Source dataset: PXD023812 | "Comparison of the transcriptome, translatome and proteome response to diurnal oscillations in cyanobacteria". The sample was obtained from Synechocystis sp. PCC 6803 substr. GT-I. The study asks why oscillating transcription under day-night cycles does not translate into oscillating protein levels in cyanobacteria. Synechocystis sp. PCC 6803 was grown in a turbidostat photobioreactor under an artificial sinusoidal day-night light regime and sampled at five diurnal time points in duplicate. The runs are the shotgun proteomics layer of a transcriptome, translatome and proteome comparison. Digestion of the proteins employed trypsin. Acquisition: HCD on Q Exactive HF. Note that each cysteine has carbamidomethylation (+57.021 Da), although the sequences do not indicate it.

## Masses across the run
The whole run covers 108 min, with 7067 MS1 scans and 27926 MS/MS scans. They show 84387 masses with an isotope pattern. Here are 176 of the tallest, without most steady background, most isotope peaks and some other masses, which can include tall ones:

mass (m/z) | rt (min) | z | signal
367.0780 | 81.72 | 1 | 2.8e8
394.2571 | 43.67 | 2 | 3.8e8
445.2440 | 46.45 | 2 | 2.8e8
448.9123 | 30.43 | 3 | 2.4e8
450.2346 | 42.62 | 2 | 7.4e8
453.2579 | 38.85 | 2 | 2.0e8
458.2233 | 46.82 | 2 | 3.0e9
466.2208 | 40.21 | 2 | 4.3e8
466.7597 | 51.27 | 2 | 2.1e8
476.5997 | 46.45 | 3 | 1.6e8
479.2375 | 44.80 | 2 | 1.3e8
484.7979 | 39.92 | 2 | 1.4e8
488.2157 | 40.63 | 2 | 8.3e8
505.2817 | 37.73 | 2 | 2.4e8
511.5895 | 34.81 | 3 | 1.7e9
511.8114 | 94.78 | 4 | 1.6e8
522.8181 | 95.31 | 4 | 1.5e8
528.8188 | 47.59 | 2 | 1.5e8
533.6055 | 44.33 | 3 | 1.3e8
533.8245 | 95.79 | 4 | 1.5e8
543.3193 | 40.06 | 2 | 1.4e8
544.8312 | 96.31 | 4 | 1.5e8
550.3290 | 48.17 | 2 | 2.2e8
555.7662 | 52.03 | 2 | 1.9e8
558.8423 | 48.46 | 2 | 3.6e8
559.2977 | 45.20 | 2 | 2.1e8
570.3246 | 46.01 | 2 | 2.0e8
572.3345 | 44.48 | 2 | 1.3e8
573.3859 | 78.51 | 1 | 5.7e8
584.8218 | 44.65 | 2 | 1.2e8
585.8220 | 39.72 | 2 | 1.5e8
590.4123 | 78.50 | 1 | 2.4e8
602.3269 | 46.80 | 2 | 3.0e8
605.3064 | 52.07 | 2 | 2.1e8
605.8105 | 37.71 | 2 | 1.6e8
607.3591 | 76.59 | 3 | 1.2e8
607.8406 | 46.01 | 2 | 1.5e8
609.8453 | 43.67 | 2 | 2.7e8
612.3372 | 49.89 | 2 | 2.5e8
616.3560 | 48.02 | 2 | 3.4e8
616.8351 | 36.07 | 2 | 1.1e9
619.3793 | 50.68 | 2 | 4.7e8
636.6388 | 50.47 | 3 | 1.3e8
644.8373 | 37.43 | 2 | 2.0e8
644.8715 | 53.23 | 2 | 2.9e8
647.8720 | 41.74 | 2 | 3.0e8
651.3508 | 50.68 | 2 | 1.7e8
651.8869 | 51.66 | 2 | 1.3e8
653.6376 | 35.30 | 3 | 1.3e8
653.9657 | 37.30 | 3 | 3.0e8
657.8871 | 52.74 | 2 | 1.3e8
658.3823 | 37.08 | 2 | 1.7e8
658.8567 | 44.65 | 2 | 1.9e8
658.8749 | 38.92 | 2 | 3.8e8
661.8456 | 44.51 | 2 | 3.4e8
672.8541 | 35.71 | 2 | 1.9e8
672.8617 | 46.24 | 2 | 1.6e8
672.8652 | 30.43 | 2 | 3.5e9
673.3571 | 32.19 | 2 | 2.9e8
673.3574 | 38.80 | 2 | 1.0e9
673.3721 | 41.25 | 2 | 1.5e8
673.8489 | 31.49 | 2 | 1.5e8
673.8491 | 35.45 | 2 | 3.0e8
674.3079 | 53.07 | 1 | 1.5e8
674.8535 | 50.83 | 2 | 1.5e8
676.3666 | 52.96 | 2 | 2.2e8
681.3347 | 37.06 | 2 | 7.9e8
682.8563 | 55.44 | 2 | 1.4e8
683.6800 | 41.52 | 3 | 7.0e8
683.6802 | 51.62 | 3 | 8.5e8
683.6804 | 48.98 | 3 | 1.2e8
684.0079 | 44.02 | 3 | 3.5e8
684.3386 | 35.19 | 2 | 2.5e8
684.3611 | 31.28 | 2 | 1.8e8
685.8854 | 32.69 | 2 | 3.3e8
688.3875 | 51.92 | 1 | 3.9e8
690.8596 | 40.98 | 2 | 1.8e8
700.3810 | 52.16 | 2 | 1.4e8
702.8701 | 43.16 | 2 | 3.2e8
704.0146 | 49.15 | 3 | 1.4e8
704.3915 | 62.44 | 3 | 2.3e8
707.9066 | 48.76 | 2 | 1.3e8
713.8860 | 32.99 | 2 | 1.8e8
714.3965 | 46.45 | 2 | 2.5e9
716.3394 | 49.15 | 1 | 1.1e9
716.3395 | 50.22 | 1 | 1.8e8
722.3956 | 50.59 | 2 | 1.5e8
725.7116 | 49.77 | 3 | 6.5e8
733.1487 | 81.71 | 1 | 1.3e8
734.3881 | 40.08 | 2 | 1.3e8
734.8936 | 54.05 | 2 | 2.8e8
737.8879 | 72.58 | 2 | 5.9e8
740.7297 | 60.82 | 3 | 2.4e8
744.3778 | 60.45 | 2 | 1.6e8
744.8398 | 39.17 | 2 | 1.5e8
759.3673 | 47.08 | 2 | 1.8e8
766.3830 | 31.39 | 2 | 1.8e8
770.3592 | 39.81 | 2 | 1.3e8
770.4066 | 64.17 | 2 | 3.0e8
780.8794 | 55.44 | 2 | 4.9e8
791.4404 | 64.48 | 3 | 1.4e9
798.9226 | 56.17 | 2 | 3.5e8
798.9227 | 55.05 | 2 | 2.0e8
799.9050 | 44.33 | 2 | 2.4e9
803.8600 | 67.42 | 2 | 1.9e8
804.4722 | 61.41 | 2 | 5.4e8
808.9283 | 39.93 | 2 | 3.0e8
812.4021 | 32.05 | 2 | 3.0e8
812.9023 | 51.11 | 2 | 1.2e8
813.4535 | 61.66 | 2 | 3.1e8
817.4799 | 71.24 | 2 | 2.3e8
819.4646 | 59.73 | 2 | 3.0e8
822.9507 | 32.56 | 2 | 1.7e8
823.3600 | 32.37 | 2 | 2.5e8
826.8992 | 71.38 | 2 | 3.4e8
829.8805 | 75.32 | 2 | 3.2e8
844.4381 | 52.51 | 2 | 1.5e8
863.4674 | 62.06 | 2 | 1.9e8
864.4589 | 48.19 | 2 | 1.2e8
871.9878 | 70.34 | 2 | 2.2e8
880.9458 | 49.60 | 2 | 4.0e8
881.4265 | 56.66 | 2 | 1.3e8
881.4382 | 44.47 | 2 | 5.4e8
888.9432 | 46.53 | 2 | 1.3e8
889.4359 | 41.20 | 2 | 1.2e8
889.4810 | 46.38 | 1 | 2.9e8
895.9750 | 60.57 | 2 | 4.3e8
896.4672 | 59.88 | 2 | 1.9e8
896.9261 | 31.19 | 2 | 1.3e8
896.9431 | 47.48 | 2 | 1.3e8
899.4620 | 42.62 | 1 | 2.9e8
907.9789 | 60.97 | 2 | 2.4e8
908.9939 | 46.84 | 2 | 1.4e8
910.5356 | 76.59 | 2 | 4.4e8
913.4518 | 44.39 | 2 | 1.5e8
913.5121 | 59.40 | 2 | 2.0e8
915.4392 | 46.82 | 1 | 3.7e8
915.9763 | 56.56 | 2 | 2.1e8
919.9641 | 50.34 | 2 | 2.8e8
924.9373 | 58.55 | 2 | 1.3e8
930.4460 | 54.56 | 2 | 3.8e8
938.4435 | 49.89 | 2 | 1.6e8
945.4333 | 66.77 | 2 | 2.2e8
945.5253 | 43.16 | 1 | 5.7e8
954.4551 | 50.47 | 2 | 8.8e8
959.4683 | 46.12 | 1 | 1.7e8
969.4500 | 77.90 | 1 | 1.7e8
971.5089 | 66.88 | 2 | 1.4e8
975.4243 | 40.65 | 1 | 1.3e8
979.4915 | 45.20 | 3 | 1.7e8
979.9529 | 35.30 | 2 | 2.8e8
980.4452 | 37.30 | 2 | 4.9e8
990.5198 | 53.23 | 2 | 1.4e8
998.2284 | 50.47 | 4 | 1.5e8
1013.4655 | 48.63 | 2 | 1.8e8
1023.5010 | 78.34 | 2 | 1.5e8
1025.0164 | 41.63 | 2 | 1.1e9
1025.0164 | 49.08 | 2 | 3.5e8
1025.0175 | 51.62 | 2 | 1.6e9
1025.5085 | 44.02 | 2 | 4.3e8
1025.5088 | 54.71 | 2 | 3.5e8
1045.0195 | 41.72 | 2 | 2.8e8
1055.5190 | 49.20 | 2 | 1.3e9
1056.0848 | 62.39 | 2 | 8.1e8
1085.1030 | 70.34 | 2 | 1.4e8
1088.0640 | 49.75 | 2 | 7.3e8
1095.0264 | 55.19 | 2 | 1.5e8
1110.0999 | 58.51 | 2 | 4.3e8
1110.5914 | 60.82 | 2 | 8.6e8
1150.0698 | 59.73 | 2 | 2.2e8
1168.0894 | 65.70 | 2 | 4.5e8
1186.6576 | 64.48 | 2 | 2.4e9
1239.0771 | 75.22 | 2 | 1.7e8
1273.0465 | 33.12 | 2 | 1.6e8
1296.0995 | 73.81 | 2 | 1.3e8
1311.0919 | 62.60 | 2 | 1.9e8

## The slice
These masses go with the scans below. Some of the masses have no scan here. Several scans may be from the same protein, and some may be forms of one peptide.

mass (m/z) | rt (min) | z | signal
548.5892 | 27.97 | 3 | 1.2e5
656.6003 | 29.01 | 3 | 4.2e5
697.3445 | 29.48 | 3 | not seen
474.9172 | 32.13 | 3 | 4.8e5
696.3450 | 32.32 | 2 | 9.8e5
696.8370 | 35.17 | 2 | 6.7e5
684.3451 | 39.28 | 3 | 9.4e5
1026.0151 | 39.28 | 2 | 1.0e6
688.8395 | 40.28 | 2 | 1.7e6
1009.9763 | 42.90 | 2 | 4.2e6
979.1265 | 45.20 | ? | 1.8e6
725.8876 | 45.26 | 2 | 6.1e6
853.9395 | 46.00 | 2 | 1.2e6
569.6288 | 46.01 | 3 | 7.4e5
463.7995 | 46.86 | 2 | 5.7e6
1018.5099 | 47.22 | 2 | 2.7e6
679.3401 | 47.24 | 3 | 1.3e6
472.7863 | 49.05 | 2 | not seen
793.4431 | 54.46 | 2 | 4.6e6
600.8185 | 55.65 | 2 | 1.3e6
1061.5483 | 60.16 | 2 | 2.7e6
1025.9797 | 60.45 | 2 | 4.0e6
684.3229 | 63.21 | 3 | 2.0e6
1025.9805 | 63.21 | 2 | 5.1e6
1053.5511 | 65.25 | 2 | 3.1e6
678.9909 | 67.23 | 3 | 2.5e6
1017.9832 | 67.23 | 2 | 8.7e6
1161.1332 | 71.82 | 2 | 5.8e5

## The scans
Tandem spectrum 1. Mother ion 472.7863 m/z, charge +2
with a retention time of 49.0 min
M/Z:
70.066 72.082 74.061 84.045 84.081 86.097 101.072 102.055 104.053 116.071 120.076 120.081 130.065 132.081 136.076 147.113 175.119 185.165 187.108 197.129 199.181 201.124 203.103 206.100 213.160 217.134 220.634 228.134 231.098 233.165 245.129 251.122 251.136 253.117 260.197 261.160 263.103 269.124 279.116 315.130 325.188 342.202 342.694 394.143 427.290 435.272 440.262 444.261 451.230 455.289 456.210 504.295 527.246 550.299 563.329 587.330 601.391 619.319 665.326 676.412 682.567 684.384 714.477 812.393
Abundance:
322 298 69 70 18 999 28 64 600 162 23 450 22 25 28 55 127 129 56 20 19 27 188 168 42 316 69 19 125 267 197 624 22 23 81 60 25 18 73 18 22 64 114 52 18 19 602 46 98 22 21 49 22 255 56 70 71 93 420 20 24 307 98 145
Best hit: TEILDIIK (confidence 0.95)
Labelled peaks: 74.061 -> a1; 84.045 -> Imm-E-H2O; 84.081 -> Imm-K-NH3; 86.097 -> Imm-L/I; 102.055 -> Imm-E; 147.113 -> y1; 203.103 -> a2; 231.098 -> b2; 260.197 -> y2; 601.391 -> y5; 714.477 -> y6

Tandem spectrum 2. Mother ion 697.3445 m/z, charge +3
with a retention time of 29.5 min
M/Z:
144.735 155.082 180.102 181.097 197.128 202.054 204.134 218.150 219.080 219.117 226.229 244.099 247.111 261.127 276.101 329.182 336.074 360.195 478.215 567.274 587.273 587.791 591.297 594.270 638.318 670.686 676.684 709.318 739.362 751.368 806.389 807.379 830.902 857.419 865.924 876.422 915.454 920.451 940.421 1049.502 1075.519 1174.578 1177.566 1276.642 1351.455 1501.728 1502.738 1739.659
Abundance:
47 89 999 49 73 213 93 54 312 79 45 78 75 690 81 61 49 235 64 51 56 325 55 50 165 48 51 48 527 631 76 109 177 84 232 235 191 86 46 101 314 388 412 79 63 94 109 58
Best hit: IM[Oxidation]VAGTPETVAQHPSSYTGK (confidence 0.90)
Labelled peaks: 197.128 -> b2-CH4SO; 204.134 -> y2; 219.117 -> internal-M[Oxidation]V-CO; 247.111 -> internal-M[Oxidation]V; 261.127 -> b2; 329.182 -> internal-VAGT; 360.195 -> b3; 587.791 -> y11 2+; 638.318 -> y12 2+; 739.362 -> y7; 751.368 -> y14 2+; 865.924 -> y17 2+; 876.422 -> y8; 915.454 -> y18 2+; 1075.519 -> y10; 1174.578 -> y11; 1501.728 -> y14; 1502.738 -> y14 iso1

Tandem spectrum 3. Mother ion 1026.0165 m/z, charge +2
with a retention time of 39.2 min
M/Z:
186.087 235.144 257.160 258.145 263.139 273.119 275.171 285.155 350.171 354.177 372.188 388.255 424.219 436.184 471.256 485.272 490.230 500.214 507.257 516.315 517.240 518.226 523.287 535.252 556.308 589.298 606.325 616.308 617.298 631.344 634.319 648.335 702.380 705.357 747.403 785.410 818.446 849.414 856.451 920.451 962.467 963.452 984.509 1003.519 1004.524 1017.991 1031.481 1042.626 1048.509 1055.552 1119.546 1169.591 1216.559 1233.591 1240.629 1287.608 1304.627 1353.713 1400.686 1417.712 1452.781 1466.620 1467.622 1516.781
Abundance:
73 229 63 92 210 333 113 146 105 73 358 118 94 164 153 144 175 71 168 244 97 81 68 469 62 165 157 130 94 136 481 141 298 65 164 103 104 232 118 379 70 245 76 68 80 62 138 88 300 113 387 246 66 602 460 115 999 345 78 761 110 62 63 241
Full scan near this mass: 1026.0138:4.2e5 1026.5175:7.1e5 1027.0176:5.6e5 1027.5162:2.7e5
Best hit: VYSGQVIANAQAM[Oxidation]ADQLQK (confidence 0.99)
Labelled peaks: 186.087 -> internal-GQ; 235.144 -> a2; 257.160 -> y2-H2O; 258.145 -> y2-NH3; 263.139 -> b2; 273.119 -> internal-SGQ; 275.171 -> y2; 285.155 -> internal-GQV; 350.171 -> b3; 372.188 -> internal-SGQV; 388.255 -> y3; 436.184 -> internal-YSGQ; 507.257 -> a5; 516.315 -> y4; 517.240 -> b5-H2O; 518.226 -> b5-NH3; 535.252 -> b5; 606.325 -> a6; 616.308 -> b6-H2O; 617.298 -> y11 2+; 631.344 -> y5; 634.319 -> b6; 702.380 -> y6; 747.403 -> b7; 785.410 -> y7-CH4SO; 818.446 -> b8; 849.414 -> y7; 856.451 -> y8-CH4SO; 920.451 -> y8; 984.509 -> y9-CH4SO; 1003.519 -> b10; 1004.524 -> b10 iso1; 1031.481 -> y9-NH3; 1048.509 -> y9; 1055.552 -> y10-CH4SO; 1119.546 -> y10; 1169.591 -> y11-CH4SO; 1216.559 -> y11-NH3; 1233.591 -> y11; 1240.629 -> y12-CH4SO; 1287.608 -> y12-NH3; 1304.627 -> y12; 1353.713 -> y13-CH4SO; 1400.686 -> y13-NH3; 1417.712 -> y13; 1452.781 -> y14-CH4SO; 1516.781 -> y14

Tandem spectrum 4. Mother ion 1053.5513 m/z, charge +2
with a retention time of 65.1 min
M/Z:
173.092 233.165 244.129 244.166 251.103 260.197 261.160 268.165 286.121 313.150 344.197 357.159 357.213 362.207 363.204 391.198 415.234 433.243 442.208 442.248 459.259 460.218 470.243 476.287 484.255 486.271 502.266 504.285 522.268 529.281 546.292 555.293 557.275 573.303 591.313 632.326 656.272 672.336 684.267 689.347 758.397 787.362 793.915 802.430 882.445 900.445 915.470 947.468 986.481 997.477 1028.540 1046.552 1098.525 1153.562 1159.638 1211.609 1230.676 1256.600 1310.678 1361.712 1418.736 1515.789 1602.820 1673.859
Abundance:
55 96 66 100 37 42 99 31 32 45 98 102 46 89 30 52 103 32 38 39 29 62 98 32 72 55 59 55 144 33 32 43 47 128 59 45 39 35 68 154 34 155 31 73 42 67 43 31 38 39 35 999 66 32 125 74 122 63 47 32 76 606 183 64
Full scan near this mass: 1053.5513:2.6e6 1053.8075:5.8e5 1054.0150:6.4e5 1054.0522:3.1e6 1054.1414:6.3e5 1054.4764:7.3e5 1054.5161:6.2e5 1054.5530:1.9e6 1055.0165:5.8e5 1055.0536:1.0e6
Best hit: FLTAASPGMAIPFLGGAEDIK (confidence 0.99)
Labelled peaks: 173.092 -> internal-TA; 233.165 -> a2; 244.129 -> internal-TAA; 260.197 -> y2; 261.160 -> b2; 286.121 -> internal-PGM; 313.150 -> internal-ASPG; 344.197 -> b3-H2O; 357.159 -> internal-PGMA; 357.213 -> y3-H2O; 362.207 -> b3; 415.234 -> b4-H2O; 433.243 -> b4; 470.243 -> internal-PGMAI; 476.287 -> a5; 486.271 -> b5-H2O; 504.285 -> b5; 573.303 -> b6-H2O; 591.313 -> b6; 632.326 -> y6; 689.347 -> y7; 758.397 -> y15 2+; 802.430 -> y8; 947.468 -> b10; 1028.540 -> y10-H2O; 1046.552 -> y10; 1159.638 -> y11; 1230.676 -> y12; 1361.712 -> y13; 1418.736 -> y14; 1515.789 -> y15; 1673.859 -> y17

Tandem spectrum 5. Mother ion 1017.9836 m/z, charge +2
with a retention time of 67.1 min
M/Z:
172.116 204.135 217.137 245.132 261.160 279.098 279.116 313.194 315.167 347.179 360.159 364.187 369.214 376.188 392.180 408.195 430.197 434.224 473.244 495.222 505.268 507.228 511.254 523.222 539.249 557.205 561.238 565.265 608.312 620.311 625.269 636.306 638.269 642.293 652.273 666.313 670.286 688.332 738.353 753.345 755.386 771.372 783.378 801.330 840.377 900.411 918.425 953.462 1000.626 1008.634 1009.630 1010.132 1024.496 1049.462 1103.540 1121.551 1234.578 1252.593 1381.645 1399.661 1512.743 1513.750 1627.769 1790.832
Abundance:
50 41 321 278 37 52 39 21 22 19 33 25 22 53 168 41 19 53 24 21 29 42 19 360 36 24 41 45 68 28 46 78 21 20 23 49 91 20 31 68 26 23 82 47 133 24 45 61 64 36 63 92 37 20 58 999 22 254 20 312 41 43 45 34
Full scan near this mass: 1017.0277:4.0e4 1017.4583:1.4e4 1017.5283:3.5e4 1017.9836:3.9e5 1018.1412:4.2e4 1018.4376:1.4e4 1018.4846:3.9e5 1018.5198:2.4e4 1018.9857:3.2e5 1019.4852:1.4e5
Best hit: MIYDIFMPALSSTMTEGK (confidence 0.99)
Labelled peaks: 204.135 -> y2; 217.137 -> a2; 245.132 -> b2; 261.160 -> internal-IF; 279.098 -> internal-YD; 279.116 -> internal-FM; 315.167 -> y3-H2O; 369.214 -> internal-PALS; 376.188 -> internal-DIF; 392.180 -> internal-IYD; 408.195 -> b3; 434.224 -> y4; 505.268 -> internal-IYDI; 507.228 -> internal-DIFM; 523.222 -> b4; 539.249 -> internal-YDIF; 565.265 -> y5; 608.312 -> a5; 636.306 -> b5; 666.313 -> y6; 753.345 -> y7; 783.378 -> b6; 840.377 -> y8; 953.462 -> y9; 1024.496 -> y10; 1103.540 -> y11-H2O; 1121.551 -> y11; 1234.578 -> y12-H2O; 1252.593 -> y12; 1381.645 -> y13-H2O; 1399.661 -> y13; 1512.743 -> y14; 1513.750 -> y14 iso1; 1627.769 -> y15; 1790.832 -> y16

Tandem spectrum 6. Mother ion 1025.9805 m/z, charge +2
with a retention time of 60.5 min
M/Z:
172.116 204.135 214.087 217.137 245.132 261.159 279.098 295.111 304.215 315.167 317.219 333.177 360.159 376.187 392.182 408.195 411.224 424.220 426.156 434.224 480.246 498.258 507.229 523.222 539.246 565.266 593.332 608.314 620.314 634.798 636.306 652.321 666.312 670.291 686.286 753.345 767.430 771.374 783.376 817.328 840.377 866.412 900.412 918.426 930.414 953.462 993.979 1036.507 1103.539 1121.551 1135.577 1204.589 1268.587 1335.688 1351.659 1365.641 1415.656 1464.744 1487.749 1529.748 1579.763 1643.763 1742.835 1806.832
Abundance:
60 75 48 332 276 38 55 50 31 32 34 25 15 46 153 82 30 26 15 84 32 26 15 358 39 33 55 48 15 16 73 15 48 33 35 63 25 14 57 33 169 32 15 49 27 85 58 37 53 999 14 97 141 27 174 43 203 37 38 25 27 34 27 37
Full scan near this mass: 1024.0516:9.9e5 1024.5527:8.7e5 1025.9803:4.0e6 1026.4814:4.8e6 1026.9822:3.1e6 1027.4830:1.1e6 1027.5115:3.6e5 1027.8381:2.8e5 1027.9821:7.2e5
Compared with scan 5, the neutral mass is about 15.99 Da heavier. Recurring here: that scan's y2, y4, y5, y6, y7, y8, y9 and y11. Shifted by that mass: that scan's y12 to 1268.587, y13 to 1415.656, y15 to 1643.763, y16 to 1806.832.
Best hit: MIYDIFM[Oxidation]PALSSTMTEGK (confidence 0.99)
Labelled peaks: 204.135 -> y2; 217.137 -> a2; 245.132 -> b2; 261.159 -> internal-IF; 279.098 -> internal-YD; 295.111 -> internal-FM[Oxidation]; 315.167 -> y3-H2O; 333.177 -> y3; 376.187 -> internal-DIF; 392.182 -> internal-IYD; 408.195 -> b3; 434.224 -> y4; 523.222 -> b4; 565.266 -> y5; 608.314 -> a5; 634.798 -> y12 2+; 636.306 -> b5; 666.312 -> y6; 753.345 -> y7; 783.376 -> b6; 840.377 -> y8; 866.412 -> b7-CH4SO; 930.414 -> b7; 953.462 -> y9; 993.979 -> parent-CH4SO 2+; 1103.539 -> y11-H2O; 1121.551 -> y11; 1204.589 -> y12-CH4SO; 1268.587 -> y12; 1351.659 -> y13-CH4SO; 1415.656 -> y13; 1464.744 -> y14-CH4SO; 1579.763 -> y15-CH4SO; 1643.763 -> y15; 1742.835 -> y16-CH4SO; 1806.832 -> y16

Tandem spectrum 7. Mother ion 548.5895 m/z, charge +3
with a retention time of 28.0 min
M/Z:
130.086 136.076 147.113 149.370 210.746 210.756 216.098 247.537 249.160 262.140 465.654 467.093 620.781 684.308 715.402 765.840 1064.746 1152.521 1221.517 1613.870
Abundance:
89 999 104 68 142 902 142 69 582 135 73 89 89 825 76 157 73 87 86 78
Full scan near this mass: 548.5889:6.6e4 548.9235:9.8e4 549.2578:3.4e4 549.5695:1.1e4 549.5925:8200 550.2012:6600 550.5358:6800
Best hit: LYSQEDEDRFVDK (confidence 0.90)
Labelled peaks: 130.086 -> y1-NH3; 136.076 -> Imm-Y; 147.113 -> y1; 216.098 -> internal-SQ; 249.160 -> a2; 262.140 -> y2; 684.308 -> y11 2+; 765.840 -> y12 2+; 1152.521 -> y9

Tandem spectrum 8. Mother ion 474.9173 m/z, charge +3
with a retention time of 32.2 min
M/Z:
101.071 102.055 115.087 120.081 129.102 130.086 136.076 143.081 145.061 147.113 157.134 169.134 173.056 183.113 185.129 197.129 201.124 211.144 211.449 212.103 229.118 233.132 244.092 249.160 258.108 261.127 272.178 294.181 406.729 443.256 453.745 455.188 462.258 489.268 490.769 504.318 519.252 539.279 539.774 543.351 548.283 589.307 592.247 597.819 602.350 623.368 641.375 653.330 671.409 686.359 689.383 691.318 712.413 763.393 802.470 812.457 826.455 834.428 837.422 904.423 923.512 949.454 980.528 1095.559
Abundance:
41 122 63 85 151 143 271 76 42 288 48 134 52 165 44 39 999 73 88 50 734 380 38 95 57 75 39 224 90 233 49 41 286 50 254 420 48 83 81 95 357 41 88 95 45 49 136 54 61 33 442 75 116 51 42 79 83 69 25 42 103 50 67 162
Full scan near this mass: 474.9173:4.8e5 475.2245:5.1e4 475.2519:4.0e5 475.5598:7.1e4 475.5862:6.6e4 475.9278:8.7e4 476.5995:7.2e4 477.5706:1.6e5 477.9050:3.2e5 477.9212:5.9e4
Best hit: VEVN[Deamidated]GPNAHPLFK (confidence 0.99)
Labelled peaks: 102.055 -> Imm-E; 120.081 -> Imm-F; 129.102 -> y1-H2O; 130.086 -> y1-NH3; 145.061 -> internal-N[Deamidated]G-CO; 147.113 -> y1; 173.056 -> internal-N[Deamidated]G; 201.124 -> a2; 211.144 -> internal-PL; 212.103 -> internal-PN; 229.118 -> b2; 294.181 -> y2; 453.745 -> y8-NH3 2+; 462.258 -> y8 2+; 490.769 -> y9 2+; 504.318 -> y4; 539.774 -> y10-NH3 2+; 548.283 -> y10 2+; 589.307 -> y11-NH3 2+; 597.819 -> y11 2+; 641.375 -> y5; 653.330 -> y12-H2O 2+; 712.413 -> y6; 826.455 -> y7; 923.512 -> y8; 980.528 -> y9; 1095.559 -> y10

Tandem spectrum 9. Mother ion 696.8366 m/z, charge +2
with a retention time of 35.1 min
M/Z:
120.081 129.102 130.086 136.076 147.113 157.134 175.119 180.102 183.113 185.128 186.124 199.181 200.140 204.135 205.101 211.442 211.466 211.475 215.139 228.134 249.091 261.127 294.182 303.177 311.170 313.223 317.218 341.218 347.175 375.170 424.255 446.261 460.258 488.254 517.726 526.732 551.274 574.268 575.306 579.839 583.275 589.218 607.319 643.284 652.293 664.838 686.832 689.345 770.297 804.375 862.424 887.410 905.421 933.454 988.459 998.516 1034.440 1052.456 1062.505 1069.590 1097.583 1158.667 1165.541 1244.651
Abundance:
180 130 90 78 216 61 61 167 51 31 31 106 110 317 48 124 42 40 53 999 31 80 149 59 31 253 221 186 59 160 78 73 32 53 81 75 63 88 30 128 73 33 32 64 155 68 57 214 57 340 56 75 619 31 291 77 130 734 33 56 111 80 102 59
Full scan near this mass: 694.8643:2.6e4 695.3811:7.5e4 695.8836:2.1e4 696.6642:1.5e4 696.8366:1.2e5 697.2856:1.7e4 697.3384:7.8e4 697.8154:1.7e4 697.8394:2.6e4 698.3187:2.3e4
Best hit: GGLIM[Oxidation]TN[Deamidated]NEELGK (confidence 0.98)
Labelled peaks: 129.102 -> y1-H2O; 130.086 -> y1-NH3; 147.113 -> y1; 186.124 -> y2-H2O; 200.140 -> a3; 204.135 -> y2; 228.134 -> b3; 249.091 -> internal-M[Oxidation]T; 261.127 -> internal-IM[Oxidation]; 313.223 -> a4; 317.218 -> y3; 341.218 -> b4; 424.255 -> b5-CH4SO; 446.261 -> y4; 460.258 -> a5; 488.254 -> b5; 517.726 -> y9-H2O 2+; 526.732 -> y9 2+; 551.274 -> y10-CH4SO 2+; 574.268 -> y10-H2O 2+; 575.306 -> y5; 583.275 -> y10 2+; 664.838 -> parent-CH4SO 2+; 689.345 -> y6; 804.375 -> y7; 887.410 -> y8-H2O; 905.421 -> y8; 988.459 -> y9-CH4SO; 1034.440 -> y9-H2O; 1052.456 -> y9; 1165.541 -> y10

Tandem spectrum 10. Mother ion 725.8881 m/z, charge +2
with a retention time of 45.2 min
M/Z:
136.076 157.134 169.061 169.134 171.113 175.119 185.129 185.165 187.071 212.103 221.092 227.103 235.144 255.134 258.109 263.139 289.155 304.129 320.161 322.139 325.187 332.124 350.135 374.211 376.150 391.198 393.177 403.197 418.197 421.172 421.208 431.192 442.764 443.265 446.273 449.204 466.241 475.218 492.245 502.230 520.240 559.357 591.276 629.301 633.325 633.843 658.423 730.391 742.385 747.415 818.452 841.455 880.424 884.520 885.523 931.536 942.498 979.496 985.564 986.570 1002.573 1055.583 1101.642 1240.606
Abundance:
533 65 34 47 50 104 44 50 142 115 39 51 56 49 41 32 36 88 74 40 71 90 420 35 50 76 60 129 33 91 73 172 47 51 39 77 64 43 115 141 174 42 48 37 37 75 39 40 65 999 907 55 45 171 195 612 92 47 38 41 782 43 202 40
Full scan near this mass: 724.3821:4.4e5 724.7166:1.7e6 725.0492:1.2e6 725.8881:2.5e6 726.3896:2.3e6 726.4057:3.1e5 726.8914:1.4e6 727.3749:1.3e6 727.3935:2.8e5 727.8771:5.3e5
Best hit: EGYVAIAPAIYQR (confidence 0.99)
Labelled peaks: 136.076 -> Imm-Y; 157.134 -> internal-AI-CO; 169.061 -> b2-H2O; 171.113 -> internal-VA; 175.119 -> y1; 185.129 -> internal-AI; 187.071 -> b2; 221.092 -> internal-GY; 235.144 -> internal-YV-CO; 263.139 -> internal-YV; 320.161 -> internal-GYV; 322.139 -> a3; 332.124 -> b3-H2O; 350.135 -> b3; 374.211 -> y6 2+; 391.198 -> internal-GYVA; 421.208 -> a4; 431.192 -> b4-H2O; 449.204 -> b4; 466.241 -> y3; 492.245 -> a5; 502.230 -> b5-H2O; 520.240 -> b5; 633.325 -> b6; 730.391 -> y6-NH3; 747.415 -> y6; 818.452 -> y7; 931.536 -> y8; 1002.573 -> y9; 1101.642 -> y10
Probable co-eluting peptide: SAPVSSAGGSSAGGLTPEVIATVR (3+), giving 446.273 -> y4; 559.357 -> y5; 658.423 -> y6; 884.520 -> y8; 985.564 -> y9

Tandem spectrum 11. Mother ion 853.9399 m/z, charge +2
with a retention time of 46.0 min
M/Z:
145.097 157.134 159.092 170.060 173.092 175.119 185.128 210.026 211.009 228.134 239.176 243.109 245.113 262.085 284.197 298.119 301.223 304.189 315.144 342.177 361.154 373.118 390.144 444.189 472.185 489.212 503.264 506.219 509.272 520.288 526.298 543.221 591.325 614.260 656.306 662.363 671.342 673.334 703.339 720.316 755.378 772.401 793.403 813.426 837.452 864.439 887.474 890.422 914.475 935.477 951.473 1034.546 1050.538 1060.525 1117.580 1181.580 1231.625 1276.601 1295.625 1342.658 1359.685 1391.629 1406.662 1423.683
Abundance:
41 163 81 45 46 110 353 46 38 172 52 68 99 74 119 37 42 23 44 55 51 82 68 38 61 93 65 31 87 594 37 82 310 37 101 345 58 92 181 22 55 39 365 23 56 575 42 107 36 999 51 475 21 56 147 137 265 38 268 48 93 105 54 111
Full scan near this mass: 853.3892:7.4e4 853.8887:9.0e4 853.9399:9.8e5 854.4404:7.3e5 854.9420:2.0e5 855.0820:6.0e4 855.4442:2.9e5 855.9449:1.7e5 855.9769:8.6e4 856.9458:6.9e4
Best hit: ALVQNM[Oxidation]VAAMAAPTFR (confidence 0.99)
Labelled peaks: 157.134 -> a2; 175.119 -> y1; 185.128 -> b2; 228.134 -> internal-VQ; 243.109 -> internal-QN; 262.085 -> internal-NM[Oxidation]; 284.197 -> b3; 342.177 -> internal-VQN; 361.154 -> internal-NM[Oxidation]V; 390.144 -> internal-QNM[Oxidation]; 489.212 -> internal-VQNM[Oxidation]; 503.264 -> y4-NH3; 509.272 -> b5-NH3; 520.288 -> y4; 526.298 -> b5; 591.325 -> y5; 656.306 -> b6-NH3; 662.363 -> y6; 673.334 -> b6; 703.339 -> y13-H2O 2+; 755.378 -> b7-NH3; 772.401 -> b7; 793.403 -> y7; 864.439 -> y8; 914.475 -> b9; 935.477 -> y9; 1034.546 -> y10; 1117.580 -> y11-CH4SO; 1181.580 -> y11; 1231.625 -> y12-CH4SO; 1295.625 -> y12; 1359.685 -> y13-CH4SO; 1406.662 -> y13-NH3; 1423.683 -> y13

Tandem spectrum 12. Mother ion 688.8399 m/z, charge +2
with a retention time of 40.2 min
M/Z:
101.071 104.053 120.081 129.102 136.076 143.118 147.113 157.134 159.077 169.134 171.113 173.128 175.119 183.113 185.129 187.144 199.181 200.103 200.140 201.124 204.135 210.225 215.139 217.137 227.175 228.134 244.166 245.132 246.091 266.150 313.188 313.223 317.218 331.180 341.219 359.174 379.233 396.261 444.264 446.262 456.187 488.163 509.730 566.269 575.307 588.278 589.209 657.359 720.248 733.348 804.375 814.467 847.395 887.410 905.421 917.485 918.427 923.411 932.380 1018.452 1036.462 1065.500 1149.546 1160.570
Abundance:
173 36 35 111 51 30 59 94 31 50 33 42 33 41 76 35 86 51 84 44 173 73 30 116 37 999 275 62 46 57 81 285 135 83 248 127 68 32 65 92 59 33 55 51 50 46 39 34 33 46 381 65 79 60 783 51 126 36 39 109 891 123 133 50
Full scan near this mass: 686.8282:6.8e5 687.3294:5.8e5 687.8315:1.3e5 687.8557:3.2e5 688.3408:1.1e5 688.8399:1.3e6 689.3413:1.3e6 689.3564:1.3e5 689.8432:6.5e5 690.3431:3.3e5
Relative to scan 9, the neutral mass is about 15.99 Da lighter. The peaks in common include that scan's b4, y1, y2, y3, y4, y5, y7 and y8. Moved by the same mass: that scan's y9 to 1036.462, y10 to 1149.546.
Best hit: GGLIMTN[Deamidated]NEELGK (confidence 0.50); GGLIMTNN[Deamidated]EELGK (confidence 0.45)
Labelled peaks for the first candidate: 104.053 -> Imm-M; 129.102 -> y1-H2O; 143.118 -> internal-GL-CO; 147.113 -> y1; 171.113 -> internal-GL; 199.181 -> internal-LI-CO; 200.140 -> a3; 204.135 -> y2; 217.137 -> internal-IM-CO; 227.175 -> internal-LI; 228.134 -> b3; 245.132 -> internal-IM; 313.223 -> a4; 317.218 -> y3; 341.219 -> b4; 446.262 -> y4; 488.163 -> internal-N[Deamidated]NEE; 509.730 -> y9-H2O 2+; 566.269 -> y10-H2O 2+; 575.307 -> y5; 804.375 -> y7; 887.410 -> y8-H2O; 905.421 -> y8; 1018.452 -> y9-H2O; 1036.462 -> y9; 1149.546 -> y10

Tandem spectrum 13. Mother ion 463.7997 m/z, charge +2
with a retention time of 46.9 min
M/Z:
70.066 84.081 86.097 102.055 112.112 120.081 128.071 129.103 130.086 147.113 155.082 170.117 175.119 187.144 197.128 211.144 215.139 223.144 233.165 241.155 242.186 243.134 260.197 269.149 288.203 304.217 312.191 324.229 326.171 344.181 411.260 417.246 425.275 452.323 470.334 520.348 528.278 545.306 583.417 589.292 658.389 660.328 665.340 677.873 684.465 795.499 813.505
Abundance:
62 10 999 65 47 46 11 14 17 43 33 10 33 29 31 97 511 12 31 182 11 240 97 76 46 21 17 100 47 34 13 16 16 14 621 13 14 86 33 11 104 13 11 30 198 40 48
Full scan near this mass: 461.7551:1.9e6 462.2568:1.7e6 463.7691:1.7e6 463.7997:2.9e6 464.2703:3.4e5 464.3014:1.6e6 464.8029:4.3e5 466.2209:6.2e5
Best hit: LETIPLLK (confidence 0.99)
Labelled peaks: 70.066 -> Imm-P; 84.081 -> Imm-K-NH3; 86.097 -> Imm-L/I; 102.055 -> Imm-E; 129.103 -> y1-H2O; 130.086 -> y1-NH3; 147.113 -> y1; 211.144 -> internal-IP; 215.139 -> a2; 242.186 -> y2-H2O; 243.134 -> b2; 260.197 -> y2; 312.191 -> internal-TIP; 324.229 -> internal-IPL; 326.171 -> b3-H2O; 344.181 -> b3; 425.275 -> internal-TIPL; 452.323 -> y4-H2O; 470.334 -> y4; 583.417 -> y5; 684.465 -> y6; 795.499 -> y7-H2O; 813.505 -> y7

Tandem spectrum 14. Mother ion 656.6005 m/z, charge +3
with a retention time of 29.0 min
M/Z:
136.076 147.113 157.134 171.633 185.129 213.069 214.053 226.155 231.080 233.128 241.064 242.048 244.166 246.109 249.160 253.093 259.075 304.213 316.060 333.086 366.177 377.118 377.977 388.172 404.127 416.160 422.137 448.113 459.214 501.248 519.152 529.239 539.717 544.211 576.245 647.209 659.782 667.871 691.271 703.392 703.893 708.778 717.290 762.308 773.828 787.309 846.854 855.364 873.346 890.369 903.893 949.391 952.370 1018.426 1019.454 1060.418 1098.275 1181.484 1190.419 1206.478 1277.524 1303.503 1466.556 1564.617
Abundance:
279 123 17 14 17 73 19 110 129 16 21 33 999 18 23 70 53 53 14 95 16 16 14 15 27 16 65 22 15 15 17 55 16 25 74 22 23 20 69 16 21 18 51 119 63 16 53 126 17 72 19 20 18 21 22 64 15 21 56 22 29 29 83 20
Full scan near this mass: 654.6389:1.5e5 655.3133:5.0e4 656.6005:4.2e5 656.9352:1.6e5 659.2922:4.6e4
Best hit: none found

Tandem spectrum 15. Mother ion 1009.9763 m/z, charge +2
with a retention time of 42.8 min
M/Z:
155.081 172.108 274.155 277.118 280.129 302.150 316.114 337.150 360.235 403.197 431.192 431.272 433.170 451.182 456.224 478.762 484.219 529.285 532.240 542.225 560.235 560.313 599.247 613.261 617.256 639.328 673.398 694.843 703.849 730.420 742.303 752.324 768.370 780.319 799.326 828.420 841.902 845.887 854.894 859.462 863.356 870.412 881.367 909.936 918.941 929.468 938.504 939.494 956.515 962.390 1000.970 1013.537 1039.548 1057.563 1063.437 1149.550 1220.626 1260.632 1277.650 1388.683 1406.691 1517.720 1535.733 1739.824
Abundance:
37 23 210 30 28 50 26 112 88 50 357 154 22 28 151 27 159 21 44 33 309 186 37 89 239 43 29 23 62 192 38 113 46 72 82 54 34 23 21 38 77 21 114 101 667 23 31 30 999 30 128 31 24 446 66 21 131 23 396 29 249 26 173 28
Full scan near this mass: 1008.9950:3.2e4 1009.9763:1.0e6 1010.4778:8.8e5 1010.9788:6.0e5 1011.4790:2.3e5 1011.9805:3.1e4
Best hit: [Gln->pyro-Glu]-QAPGFEEGYTPEGIEAGRK (confidence 0.99)
Labelled peaks: 155.081 -> a2; 277.118 -> internal-FE; 280.129 -> b3; 302.150 -> internal-PGF; 316.114 -> internal-EEG; 337.150 -> b4; 360.235 -> y3; 431.192 -> internal-PGFE; 431.272 -> y4; 451.182 -> internal-EGYT; 456.224 -> a5; 478.762 -> y9 2+; 484.219 -> b5; 529.285 -> y10 2+; 560.235 -> internal-PGFEE; 560.313 -> y5; 613.261 -> b6; 617.256 -> internal-PGFEEG; 639.328 -> y12 2+; 673.398 -> y6; 694.843 -> y13-H2O 2+; 703.849 -> y13 2+; 730.420 -> y7; 742.303 -> b7; 768.370 -> y14 2+; 799.326 -> b8; 841.902 -> y15 2+; 859.462 -> y8; 870.412 -> y16 2+; 909.936 -> y17-H2O 2+; 918.941 -> y17 2+; 938.504 -> y9-H2O; 939.494 -> y9-NH3; 956.515 -> y9; 962.390 -> b9; 1000.970 -> parent-H2O 2+; 1039.548 -> y10-H2O; 1057.563 -> y10; 1063.437 -> b10; 1220.626 -> y11; 1260.632 -> y12-NH3; 1277.650 -> y12; 1388.683 -> y13-H2O; 1406.691 -> y13; 1517.720 -> y14-H2O; 1535.733 -> y14; 1739.824 -> y16

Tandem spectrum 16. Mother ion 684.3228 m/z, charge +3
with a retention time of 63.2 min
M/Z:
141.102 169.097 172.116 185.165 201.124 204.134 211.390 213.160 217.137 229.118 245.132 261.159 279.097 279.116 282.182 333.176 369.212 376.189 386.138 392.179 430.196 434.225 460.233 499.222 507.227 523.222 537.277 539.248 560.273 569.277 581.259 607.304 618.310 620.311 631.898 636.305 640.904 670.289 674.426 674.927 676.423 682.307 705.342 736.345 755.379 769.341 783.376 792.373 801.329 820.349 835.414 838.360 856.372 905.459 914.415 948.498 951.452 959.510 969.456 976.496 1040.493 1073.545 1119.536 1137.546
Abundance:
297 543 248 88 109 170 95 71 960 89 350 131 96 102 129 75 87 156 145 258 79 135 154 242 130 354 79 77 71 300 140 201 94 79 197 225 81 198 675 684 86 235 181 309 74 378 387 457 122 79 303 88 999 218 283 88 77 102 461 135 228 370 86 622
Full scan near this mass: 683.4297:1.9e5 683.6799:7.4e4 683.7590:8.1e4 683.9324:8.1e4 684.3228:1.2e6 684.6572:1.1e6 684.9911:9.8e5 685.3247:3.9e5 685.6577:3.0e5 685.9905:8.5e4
The same neutral mass as scan 6, in a different charge state, but 3 min later. A modification may sit on another residue here, which would move the fragments between the two sites. Recurring here: scan 6's b2, b4, b5, b6, y2, y3 and y4.
Best hit: MIYDIFMPALSSTM[Oxidation]TEGK (confidence 0.99)
Labelled peaks: 141.102 -> internal-PA-CO; 169.097 -> internal-PA; 201.124 -> internal-LS; 204.134 -> y2; 217.137 -> a2; 229.118 -> internal-DI; 245.132 -> b2; 261.159 -> internal-IF; 279.097 -> internal-YD; 279.116 -> internal-FM; 282.182 -> internal-PAL; 333.176 -> y3; 369.212 -> internal-PALS; 376.189 -> internal-DIF; 392.179 -> internal-IYD; 434.225 -> y4; 507.227 -> internal-DIFM; 523.222 -> b4; 537.277 -> y11-CH4SO 2+; 539.248 -> internal-YDIF; 560.273 -> y11-H2O 2+; 569.277 -> y11 2+; 581.259 -> y5; 618.310 -> y6-CH4SO; 636.305 -> b5; 682.307 -> y6; 705.342 -> y7-CH4SO; 755.379 -> a6; 769.341 -> y7; 783.376 -> b6; 792.373 -> y8-CH4SO; 838.360 -> y8-H2O; 856.372 -> y8; 905.459 -> y9-CH4SO; 914.415 -> b7; 951.452 -> y9-H2O; 969.456 -> y9; 976.496 -> y10-CH4SO; 1040.493 -> y10; 1073.545 -> y11-CH4SO; 1119.536 -> y11-H2O; 1137.546 -> y11

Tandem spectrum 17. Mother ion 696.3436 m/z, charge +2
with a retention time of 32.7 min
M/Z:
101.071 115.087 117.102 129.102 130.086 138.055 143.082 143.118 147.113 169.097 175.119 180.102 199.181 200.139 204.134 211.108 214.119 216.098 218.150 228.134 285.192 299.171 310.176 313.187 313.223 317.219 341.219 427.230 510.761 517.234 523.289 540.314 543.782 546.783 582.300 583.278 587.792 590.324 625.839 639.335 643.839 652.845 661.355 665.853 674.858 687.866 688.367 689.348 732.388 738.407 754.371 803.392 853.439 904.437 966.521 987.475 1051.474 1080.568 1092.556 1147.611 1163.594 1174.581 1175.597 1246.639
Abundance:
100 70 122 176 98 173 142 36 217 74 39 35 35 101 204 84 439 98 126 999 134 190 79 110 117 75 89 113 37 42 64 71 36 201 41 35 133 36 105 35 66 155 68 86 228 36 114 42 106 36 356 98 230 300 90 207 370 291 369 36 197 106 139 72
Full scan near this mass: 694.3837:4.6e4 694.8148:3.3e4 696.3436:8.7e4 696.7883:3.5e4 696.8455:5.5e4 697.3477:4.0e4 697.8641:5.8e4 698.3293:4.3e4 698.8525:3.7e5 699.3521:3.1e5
Against scan 9, this peptide measures about 0.99 Da lighter. Shared peaks include that scan's b3, b4, y1, y2, y3 and y6. Moved by the same mass: that scan's y7 to 803.392, y8 to 904.437, y9 to 1051.474.
Best hit: GGLIM[Oxidation]TNNEELGK (confidence 0.99)
Labelled peaks: 129.102 -> y1-H2O; 130.086 -> y1-NH3; 147.113 -> y1; 200.139 -> a3; 204.134 -> y2; 228.134 -> b3; 313.223 -> a4; 317.219 -> y3; 341.219 -> b4; 517.234 -> y9-H2O 2+; 689.348 -> y6; 803.392 -> y7; 904.437 -> y8; 987.475 -> y9-CH4SO; 1051.474 -> y9

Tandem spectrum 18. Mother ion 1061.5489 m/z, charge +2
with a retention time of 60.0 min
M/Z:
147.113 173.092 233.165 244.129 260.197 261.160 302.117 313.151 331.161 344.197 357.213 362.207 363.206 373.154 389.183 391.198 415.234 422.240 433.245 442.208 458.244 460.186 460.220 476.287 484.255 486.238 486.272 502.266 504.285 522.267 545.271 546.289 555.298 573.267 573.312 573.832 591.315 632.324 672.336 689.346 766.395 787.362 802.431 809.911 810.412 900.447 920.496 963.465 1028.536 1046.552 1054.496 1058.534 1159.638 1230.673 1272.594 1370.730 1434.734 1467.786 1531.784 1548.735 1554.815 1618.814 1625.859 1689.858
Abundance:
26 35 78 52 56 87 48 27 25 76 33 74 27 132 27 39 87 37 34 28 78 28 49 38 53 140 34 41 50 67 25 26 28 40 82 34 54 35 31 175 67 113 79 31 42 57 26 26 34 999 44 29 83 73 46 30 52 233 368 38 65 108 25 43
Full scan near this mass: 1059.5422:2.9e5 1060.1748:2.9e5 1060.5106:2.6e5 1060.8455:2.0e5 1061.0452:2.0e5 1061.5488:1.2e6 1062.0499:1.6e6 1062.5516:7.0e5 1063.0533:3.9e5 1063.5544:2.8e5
Compared with scan 4, the neutral mass is about 16.00 Da heavier. The peaks in common include scan 4's b6, y2, y6, y7, y8, y10, y11 and y12. Shifted by that mass, divided by the ion's charge: scan 4's b10 to 963.465, y14 to 1434.734, y15 to 1531.784, y15 2+ to 766.395, y17 to 1689.858.
Best hit: FLTAASPGM[Oxidation]AIPFLGGAEDIK (confidence 0.99)
Labelled peaks: 147.113 -> y1; 173.092 -> internal-TA; 233.165 -> a2; 244.129 -> internal-TAA; 260.197 -> y2; 261.160 -> b2; 302.117 -> internal-PGM[Oxidation]; 313.151 -> internal-ASPG; 331.161 -> internal-TAAS; 344.197 -> b3-H2O; 357.213 -> y3-H2O; 362.207 -> b3; 373.154 -> internal-PGM[Oxidation]A; 389.183 -> internal-GM[Oxidation]AI; 415.234 -> b4-H2O; 433.245 -> b4; 476.287 -> a5; 486.238 -> internal-PGM[Oxidation]AI; 486.272 -> b5-H2O; 504.285 -> b5; 591.315 -> b6; 632.324 -> y6; 689.346 -> y7; 766.395 -> y15 2+; 802.431 -> y8; 809.911 -> y16 2+; 810.412 -> y16 2+ iso1; 963.465 -> b10; 1028.536 -> y10-H2O; 1046.552 -> y10; 1058.534 -> b11-H2O; 1159.638 -> y11; 1230.673 -> y12; 1370.730 -> y14-CH4SO; 1434.734 -> y14; 1467.786 -> y15-CH4SO; 1531.784 -> y15; 1554.815 -> y16-CH4SO; 1625.859 -> y17-CH4SO; 1689.858 -> y17

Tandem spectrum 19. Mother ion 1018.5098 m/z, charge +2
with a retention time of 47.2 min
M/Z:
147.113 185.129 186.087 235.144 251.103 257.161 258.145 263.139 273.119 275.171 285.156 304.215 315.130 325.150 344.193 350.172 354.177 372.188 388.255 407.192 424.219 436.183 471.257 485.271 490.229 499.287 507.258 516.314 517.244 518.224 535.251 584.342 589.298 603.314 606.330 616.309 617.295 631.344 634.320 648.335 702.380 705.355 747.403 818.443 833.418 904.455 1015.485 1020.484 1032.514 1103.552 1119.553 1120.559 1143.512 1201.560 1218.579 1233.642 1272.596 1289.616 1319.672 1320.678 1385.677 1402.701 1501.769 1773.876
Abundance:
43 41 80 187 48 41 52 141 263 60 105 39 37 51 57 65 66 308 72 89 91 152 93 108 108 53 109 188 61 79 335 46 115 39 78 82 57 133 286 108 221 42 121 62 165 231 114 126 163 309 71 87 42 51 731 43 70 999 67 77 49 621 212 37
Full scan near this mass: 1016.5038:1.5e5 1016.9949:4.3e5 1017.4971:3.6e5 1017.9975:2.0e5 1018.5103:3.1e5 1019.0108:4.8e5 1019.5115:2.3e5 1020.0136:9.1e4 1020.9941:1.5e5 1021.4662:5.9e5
Against scan 3, this peptide measures about 15.01 Da lighter. Recurring here: that scan's b6, b7, b8, y2, y3, y4, y5 and y6. Shifted by that mass: scan 3's y11 to 1218.579, y12 to 1289.616, y13 to 1402.701, y14 to 1501.769.
Best hit: VYSGQVIAN[Deamidated]AQAMADQLQK (confidence 0.99)
Labelled peaks: 147.113 -> y1; 185.129 -> internal-IA; 186.087 -> internal-GQ; 235.144 -> a2; 251.103 -> internal-YS; 257.161 -> y2-H2O; 258.145 -> y2-NH3; 263.139 -> b2; 273.119 -> internal-SGQ; 275.171 -> y2; 285.156 -> internal-GQV; 315.130 -> internal-N[Deamidated]AQ; 350.172 -> b3; 372.188 -> internal-SGQV; 388.255 -> y3; 407.192 -> b4; 436.183 -> internal-YSGQ; 499.287 -> y4-NH3; 507.258 -> a5; 516.314 -> y4; 517.244 -> b5-H2O; 518.224 -> b5-NH3; 535.251 -> b5; 616.309 -> b6-H2O; 617.295 -> b6-NH3; 631.344 -> y5; 634.320 -> b6; 702.380 -> y6; 747.403 -> b7; 818.443 -> b8; 833.418 -> y7; 904.455 -> y8; 1015.485 -> y9-NH3; 1032.514 -> y9; 1103.552 -> y10; 1201.560 -> y11-NH3; 1218.579 -> y11; 1272.596 -> y12-NH3; 1289.616 -> y12; 1385.677 -> y13-NH3; 1402.701 -> y13; 1501.769 -> y14; 1773.876 -> y17

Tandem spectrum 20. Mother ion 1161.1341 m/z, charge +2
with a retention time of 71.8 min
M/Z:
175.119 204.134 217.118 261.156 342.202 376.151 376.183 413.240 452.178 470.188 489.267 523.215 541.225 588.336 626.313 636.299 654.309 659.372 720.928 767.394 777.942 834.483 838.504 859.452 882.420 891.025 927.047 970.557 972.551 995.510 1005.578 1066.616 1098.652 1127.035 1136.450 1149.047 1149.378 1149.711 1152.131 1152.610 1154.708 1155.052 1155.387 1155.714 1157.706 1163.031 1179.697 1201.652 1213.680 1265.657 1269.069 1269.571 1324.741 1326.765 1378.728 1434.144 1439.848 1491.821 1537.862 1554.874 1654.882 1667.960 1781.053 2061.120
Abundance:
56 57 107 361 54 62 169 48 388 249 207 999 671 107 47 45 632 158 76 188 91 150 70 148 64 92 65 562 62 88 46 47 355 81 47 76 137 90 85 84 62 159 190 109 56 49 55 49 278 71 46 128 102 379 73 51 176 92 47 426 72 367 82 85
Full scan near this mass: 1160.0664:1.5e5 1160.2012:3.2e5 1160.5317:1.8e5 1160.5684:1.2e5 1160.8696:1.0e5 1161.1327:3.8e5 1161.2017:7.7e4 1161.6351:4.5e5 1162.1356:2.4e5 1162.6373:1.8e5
Best hit: [Gln->pyro-Glu]-QAEGTAIIDILDKPTLAVLDGGK (confidence 0.99)
Labelled peaks: 204.134 -> y2; 261.156 -> y3; 342.202 -> internal-IID; 376.183 -> y4; 413.240 -> internal-AIID; 452.178 -> b5-H2O; 470.188 -> b5; 489.267 -> y5; 523.215 -> b6-H2O; 541.225 -> b6; 588.336 -> y6; 626.313 -> a7; 636.299 -> b7-H2O; 654.309 -> b7; 659.372 -> y7; 767.394 -> b8; 777.942 -> y15 2+; 834.483 -> y16 2+; 882.420 -> b9; 891.025 -> y17 2+; 970.557 -> y10; 995.510 -> b10; 1005.578 -> y20 2+; 1098.652 -> y11; 1152.131 -> parent-H2O 2+; 1213.680 -> y12; 1326.765 -> y13; 1439.848 -> y14; 1554.874 -> y15; 1667.960 -> y16; 1781.053 -> y17; 2061.120 -> b20

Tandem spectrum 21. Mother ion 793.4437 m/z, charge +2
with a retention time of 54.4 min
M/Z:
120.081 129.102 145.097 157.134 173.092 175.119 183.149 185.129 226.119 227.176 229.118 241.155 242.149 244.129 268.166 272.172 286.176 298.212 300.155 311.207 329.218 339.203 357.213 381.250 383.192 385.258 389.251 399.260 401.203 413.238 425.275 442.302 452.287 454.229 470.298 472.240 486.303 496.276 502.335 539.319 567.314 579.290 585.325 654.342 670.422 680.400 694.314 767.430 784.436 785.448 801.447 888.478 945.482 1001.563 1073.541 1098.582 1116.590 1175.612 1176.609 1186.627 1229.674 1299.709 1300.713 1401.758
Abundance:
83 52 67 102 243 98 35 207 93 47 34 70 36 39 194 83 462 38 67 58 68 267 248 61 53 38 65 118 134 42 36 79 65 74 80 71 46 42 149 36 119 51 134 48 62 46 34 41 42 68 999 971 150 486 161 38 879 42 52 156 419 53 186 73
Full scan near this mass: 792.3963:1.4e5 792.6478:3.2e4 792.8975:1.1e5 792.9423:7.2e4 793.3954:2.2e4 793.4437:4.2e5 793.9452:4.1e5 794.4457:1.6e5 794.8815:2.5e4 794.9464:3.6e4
Best hit: LATALDLSPSDITLR (confidence 0.99)
Labelled peaks: 145.097 -> internal-AT-CO; 157.134 -> a2; 173.092 -> internal-AT; 175.119 -> y1; 185.129 -> b2; 226.119 -> internal-ATA-H2O; 229.118 -> internal-LD; 244.129 -> internal-ATA; 268.166 -> b3-H2O; 286.176 -> b3; 300.155 -> internal-ALD; 329.218 -> a4; 339.203 -> b4-H2O; 357.213 -> b4; 389.251 -> y3; 401.203 -> internal-TALD; 413.238 -> internal-ALDL; 442.302 -> a5; 452.287 -> b5-H2O; 470.298 -> b5; 502.335 -> y4; 567.314 -> b6-H2O; 585.325 -> b6; 680.400 -> b7-H2O; 767.430 -> b8-H2O; 784.436 -> parent-H2O 2+; 785.448 -> b8; 801.447 -> y7; 888.478 -> y8; 1001.563 -> y9; 1098.582 -> y10-H2O; 1116.590 -> y10; 1229.674 -> y11; 1300.713 -> y12; 1401.758 -> y13

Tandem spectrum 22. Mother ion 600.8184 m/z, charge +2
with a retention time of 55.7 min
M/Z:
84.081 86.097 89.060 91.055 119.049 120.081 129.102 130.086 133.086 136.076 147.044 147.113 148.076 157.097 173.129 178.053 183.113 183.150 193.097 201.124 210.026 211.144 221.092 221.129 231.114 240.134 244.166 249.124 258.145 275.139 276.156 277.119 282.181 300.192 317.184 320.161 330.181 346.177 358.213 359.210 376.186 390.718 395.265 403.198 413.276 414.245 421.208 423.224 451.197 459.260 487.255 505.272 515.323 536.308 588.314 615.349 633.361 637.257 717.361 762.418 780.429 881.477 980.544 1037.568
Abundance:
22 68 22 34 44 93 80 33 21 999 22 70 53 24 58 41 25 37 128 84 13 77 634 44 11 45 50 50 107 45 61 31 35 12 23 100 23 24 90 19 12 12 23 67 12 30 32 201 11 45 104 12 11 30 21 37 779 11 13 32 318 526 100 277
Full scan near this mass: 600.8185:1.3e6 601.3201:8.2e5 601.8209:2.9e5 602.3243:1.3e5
Best hit: YGVTFPLFEK (confidence 0.99)
Labelled peaks: 84.081 -> Imm-K-NH3; 86.097 -> Imm-L/I; 120.081 -> Imm-F; 129.102 -> y1-H2O; 130.086 -> y1-NH3; 136.076 -> Imm-Y; 147.113 -> y1; 157.097 -> internal-GV; 173.129 -> internal-VT-CO; 183.113 -> internal-VT-H2O; 183.150 -> internal-PL-CO; 193.097 -> a2; 201.124 -> internal-VT; 211.144 -> internal-PL; 221.092 -> b2; 221.129 -> internal-TF-CO; 231.114 -> internal-TF-H2O; 249.124 -> internal-TF; 258.145 -> y2-H2O; 276.156 -> y2; 277.119 -> internal-FE; 317.184 -> y5 2+; 320.161 -> b3; 346.177 -> internal-TFP; 358.213 -> internal-FPL; 390.718 -> y6 2+; 403.198 -> b4-H2O; 421.208 -> b4; 423.224 -> y3; 459.260 -> internal-TFPL; 487.255 -> internal-PLFE; 536.308 -> y4; 615.349 -> y5-H2O; 633.361 -> y5; 762.418 -> y6-H2O; 780.429 -> y6; 881.477 -> y7; 980.544 -> y8; 1037.568 -> y9

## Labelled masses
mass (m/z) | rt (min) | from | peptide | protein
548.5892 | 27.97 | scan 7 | LYSQEDEDRFVDK | Sll1151 protein (P73791)
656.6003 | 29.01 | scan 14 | unassigned | -
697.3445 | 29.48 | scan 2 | IM[Oxidation]VAGTPETVAQHPSSYTGK | uvrA
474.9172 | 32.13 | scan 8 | VEVN[Deamidated]GPNAHPLFK | gpx1
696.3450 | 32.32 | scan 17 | GGLIM[Oxidation]TNNEELGK | glyA
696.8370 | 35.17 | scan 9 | GGLIM[Oxidation]TN[Deamidated]NEELGK | glyA
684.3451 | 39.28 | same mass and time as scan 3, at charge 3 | VYSGQVIANAQAM[Oxidation]ADQLQK | glyA
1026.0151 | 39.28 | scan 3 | VYSGQVIANAQAM[Oxidation]ADQLQK | glyA
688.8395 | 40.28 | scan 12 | GGLIMTN[Deamidated]NEELGK (site uncertain) | glyA
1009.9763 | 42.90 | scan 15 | [Gln->pyro-Glu]-QAPGFEEGYTPEGIEAGRK | sll1298
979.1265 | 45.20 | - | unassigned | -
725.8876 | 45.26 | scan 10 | EGYVAIAPAIYQR | sll1298
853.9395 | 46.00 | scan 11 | ALVQNM[Oxidation]VAAMAAPTFR | odhB
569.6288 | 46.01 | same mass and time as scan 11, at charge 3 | ALVQNM[Oxidation]VAAMAAPTFR | odhB
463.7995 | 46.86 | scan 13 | LETIPLLK | Slr5082 protein (Q6ZEP8)
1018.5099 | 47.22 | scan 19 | VYSGQVIAN[Deamidated]AQAMADQLQK | glyA
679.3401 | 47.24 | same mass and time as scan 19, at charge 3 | VYSGQVIAN[Deamidated]AQAMADQLQK | glyA
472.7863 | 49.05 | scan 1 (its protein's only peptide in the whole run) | TEILDIIK | icfG (rests on one peptide)
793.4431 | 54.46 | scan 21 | LATALDLSPSDITLR | Sll1151 protein (P73791)
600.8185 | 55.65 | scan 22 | YGVTFPLFEK | gpx1
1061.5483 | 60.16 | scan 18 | FLTAASPGM[Oxidation]AIPFLGGAEDIK | gpx1
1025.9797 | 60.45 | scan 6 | MIYDIFM[Oxidation]PALSSTMTEGK | odhB
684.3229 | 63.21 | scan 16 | MIYDIFMPALSSTM[Oxidation]TEGK | odhB
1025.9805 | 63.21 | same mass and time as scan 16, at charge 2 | MIYDIFMPALSSTM[Oxidation]TEGK | odhB
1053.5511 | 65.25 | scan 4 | FLTAASPGMAIPFLGGAEDIK | gpx1
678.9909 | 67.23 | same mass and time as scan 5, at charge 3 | MIYDIFMPALSSTMTEGK | odhB
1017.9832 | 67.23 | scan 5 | MIYDIFMPALSSTMTEGK | odhB
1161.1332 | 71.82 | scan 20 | [Gln->pyro-Glu]-QAEGTAIIDILDKPTLAVLDGGK | uvrA

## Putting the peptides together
- Scans 2 and 20: 2 peptides of UvrABC system protein A (uvrA, P73412). These scans cover residues 230-252 and 943-962 of its 970 residues.
- Scans 3, 9, 12, 17 and 19: 2 peptides of Serine hydroxymethyltransferase (glyA, P77962). These scans cover residues 238-250 and 286-304 of its 427 residues.
- Scans 4, 8, 18 and 22: 3 peptides of Hydroperoxy fatty acid reductase gpx1 (gpx1, P74250). These scans cover residues 91-134 of its 169 residues.
- Scans 5, 6, 11 and 16: 2 peptides of Dihydrolipoamide acetyltransferase component of pyruvate dehydrogenase complex (odhB, P74510). These scans cover residues 1-18 and 222-237 of its 433 residues.
- Scans 7 and 21: 2 peptides of Sll1151 protein (sll1151, P73791). These scans cover residues 360-387 of its 605 residues.
- Scans 10 and 15: 2 peptides of Putative carboxymethylenebutenolidase (sll1298, P73163). These scans cover residues 58-89 of its 246 residues.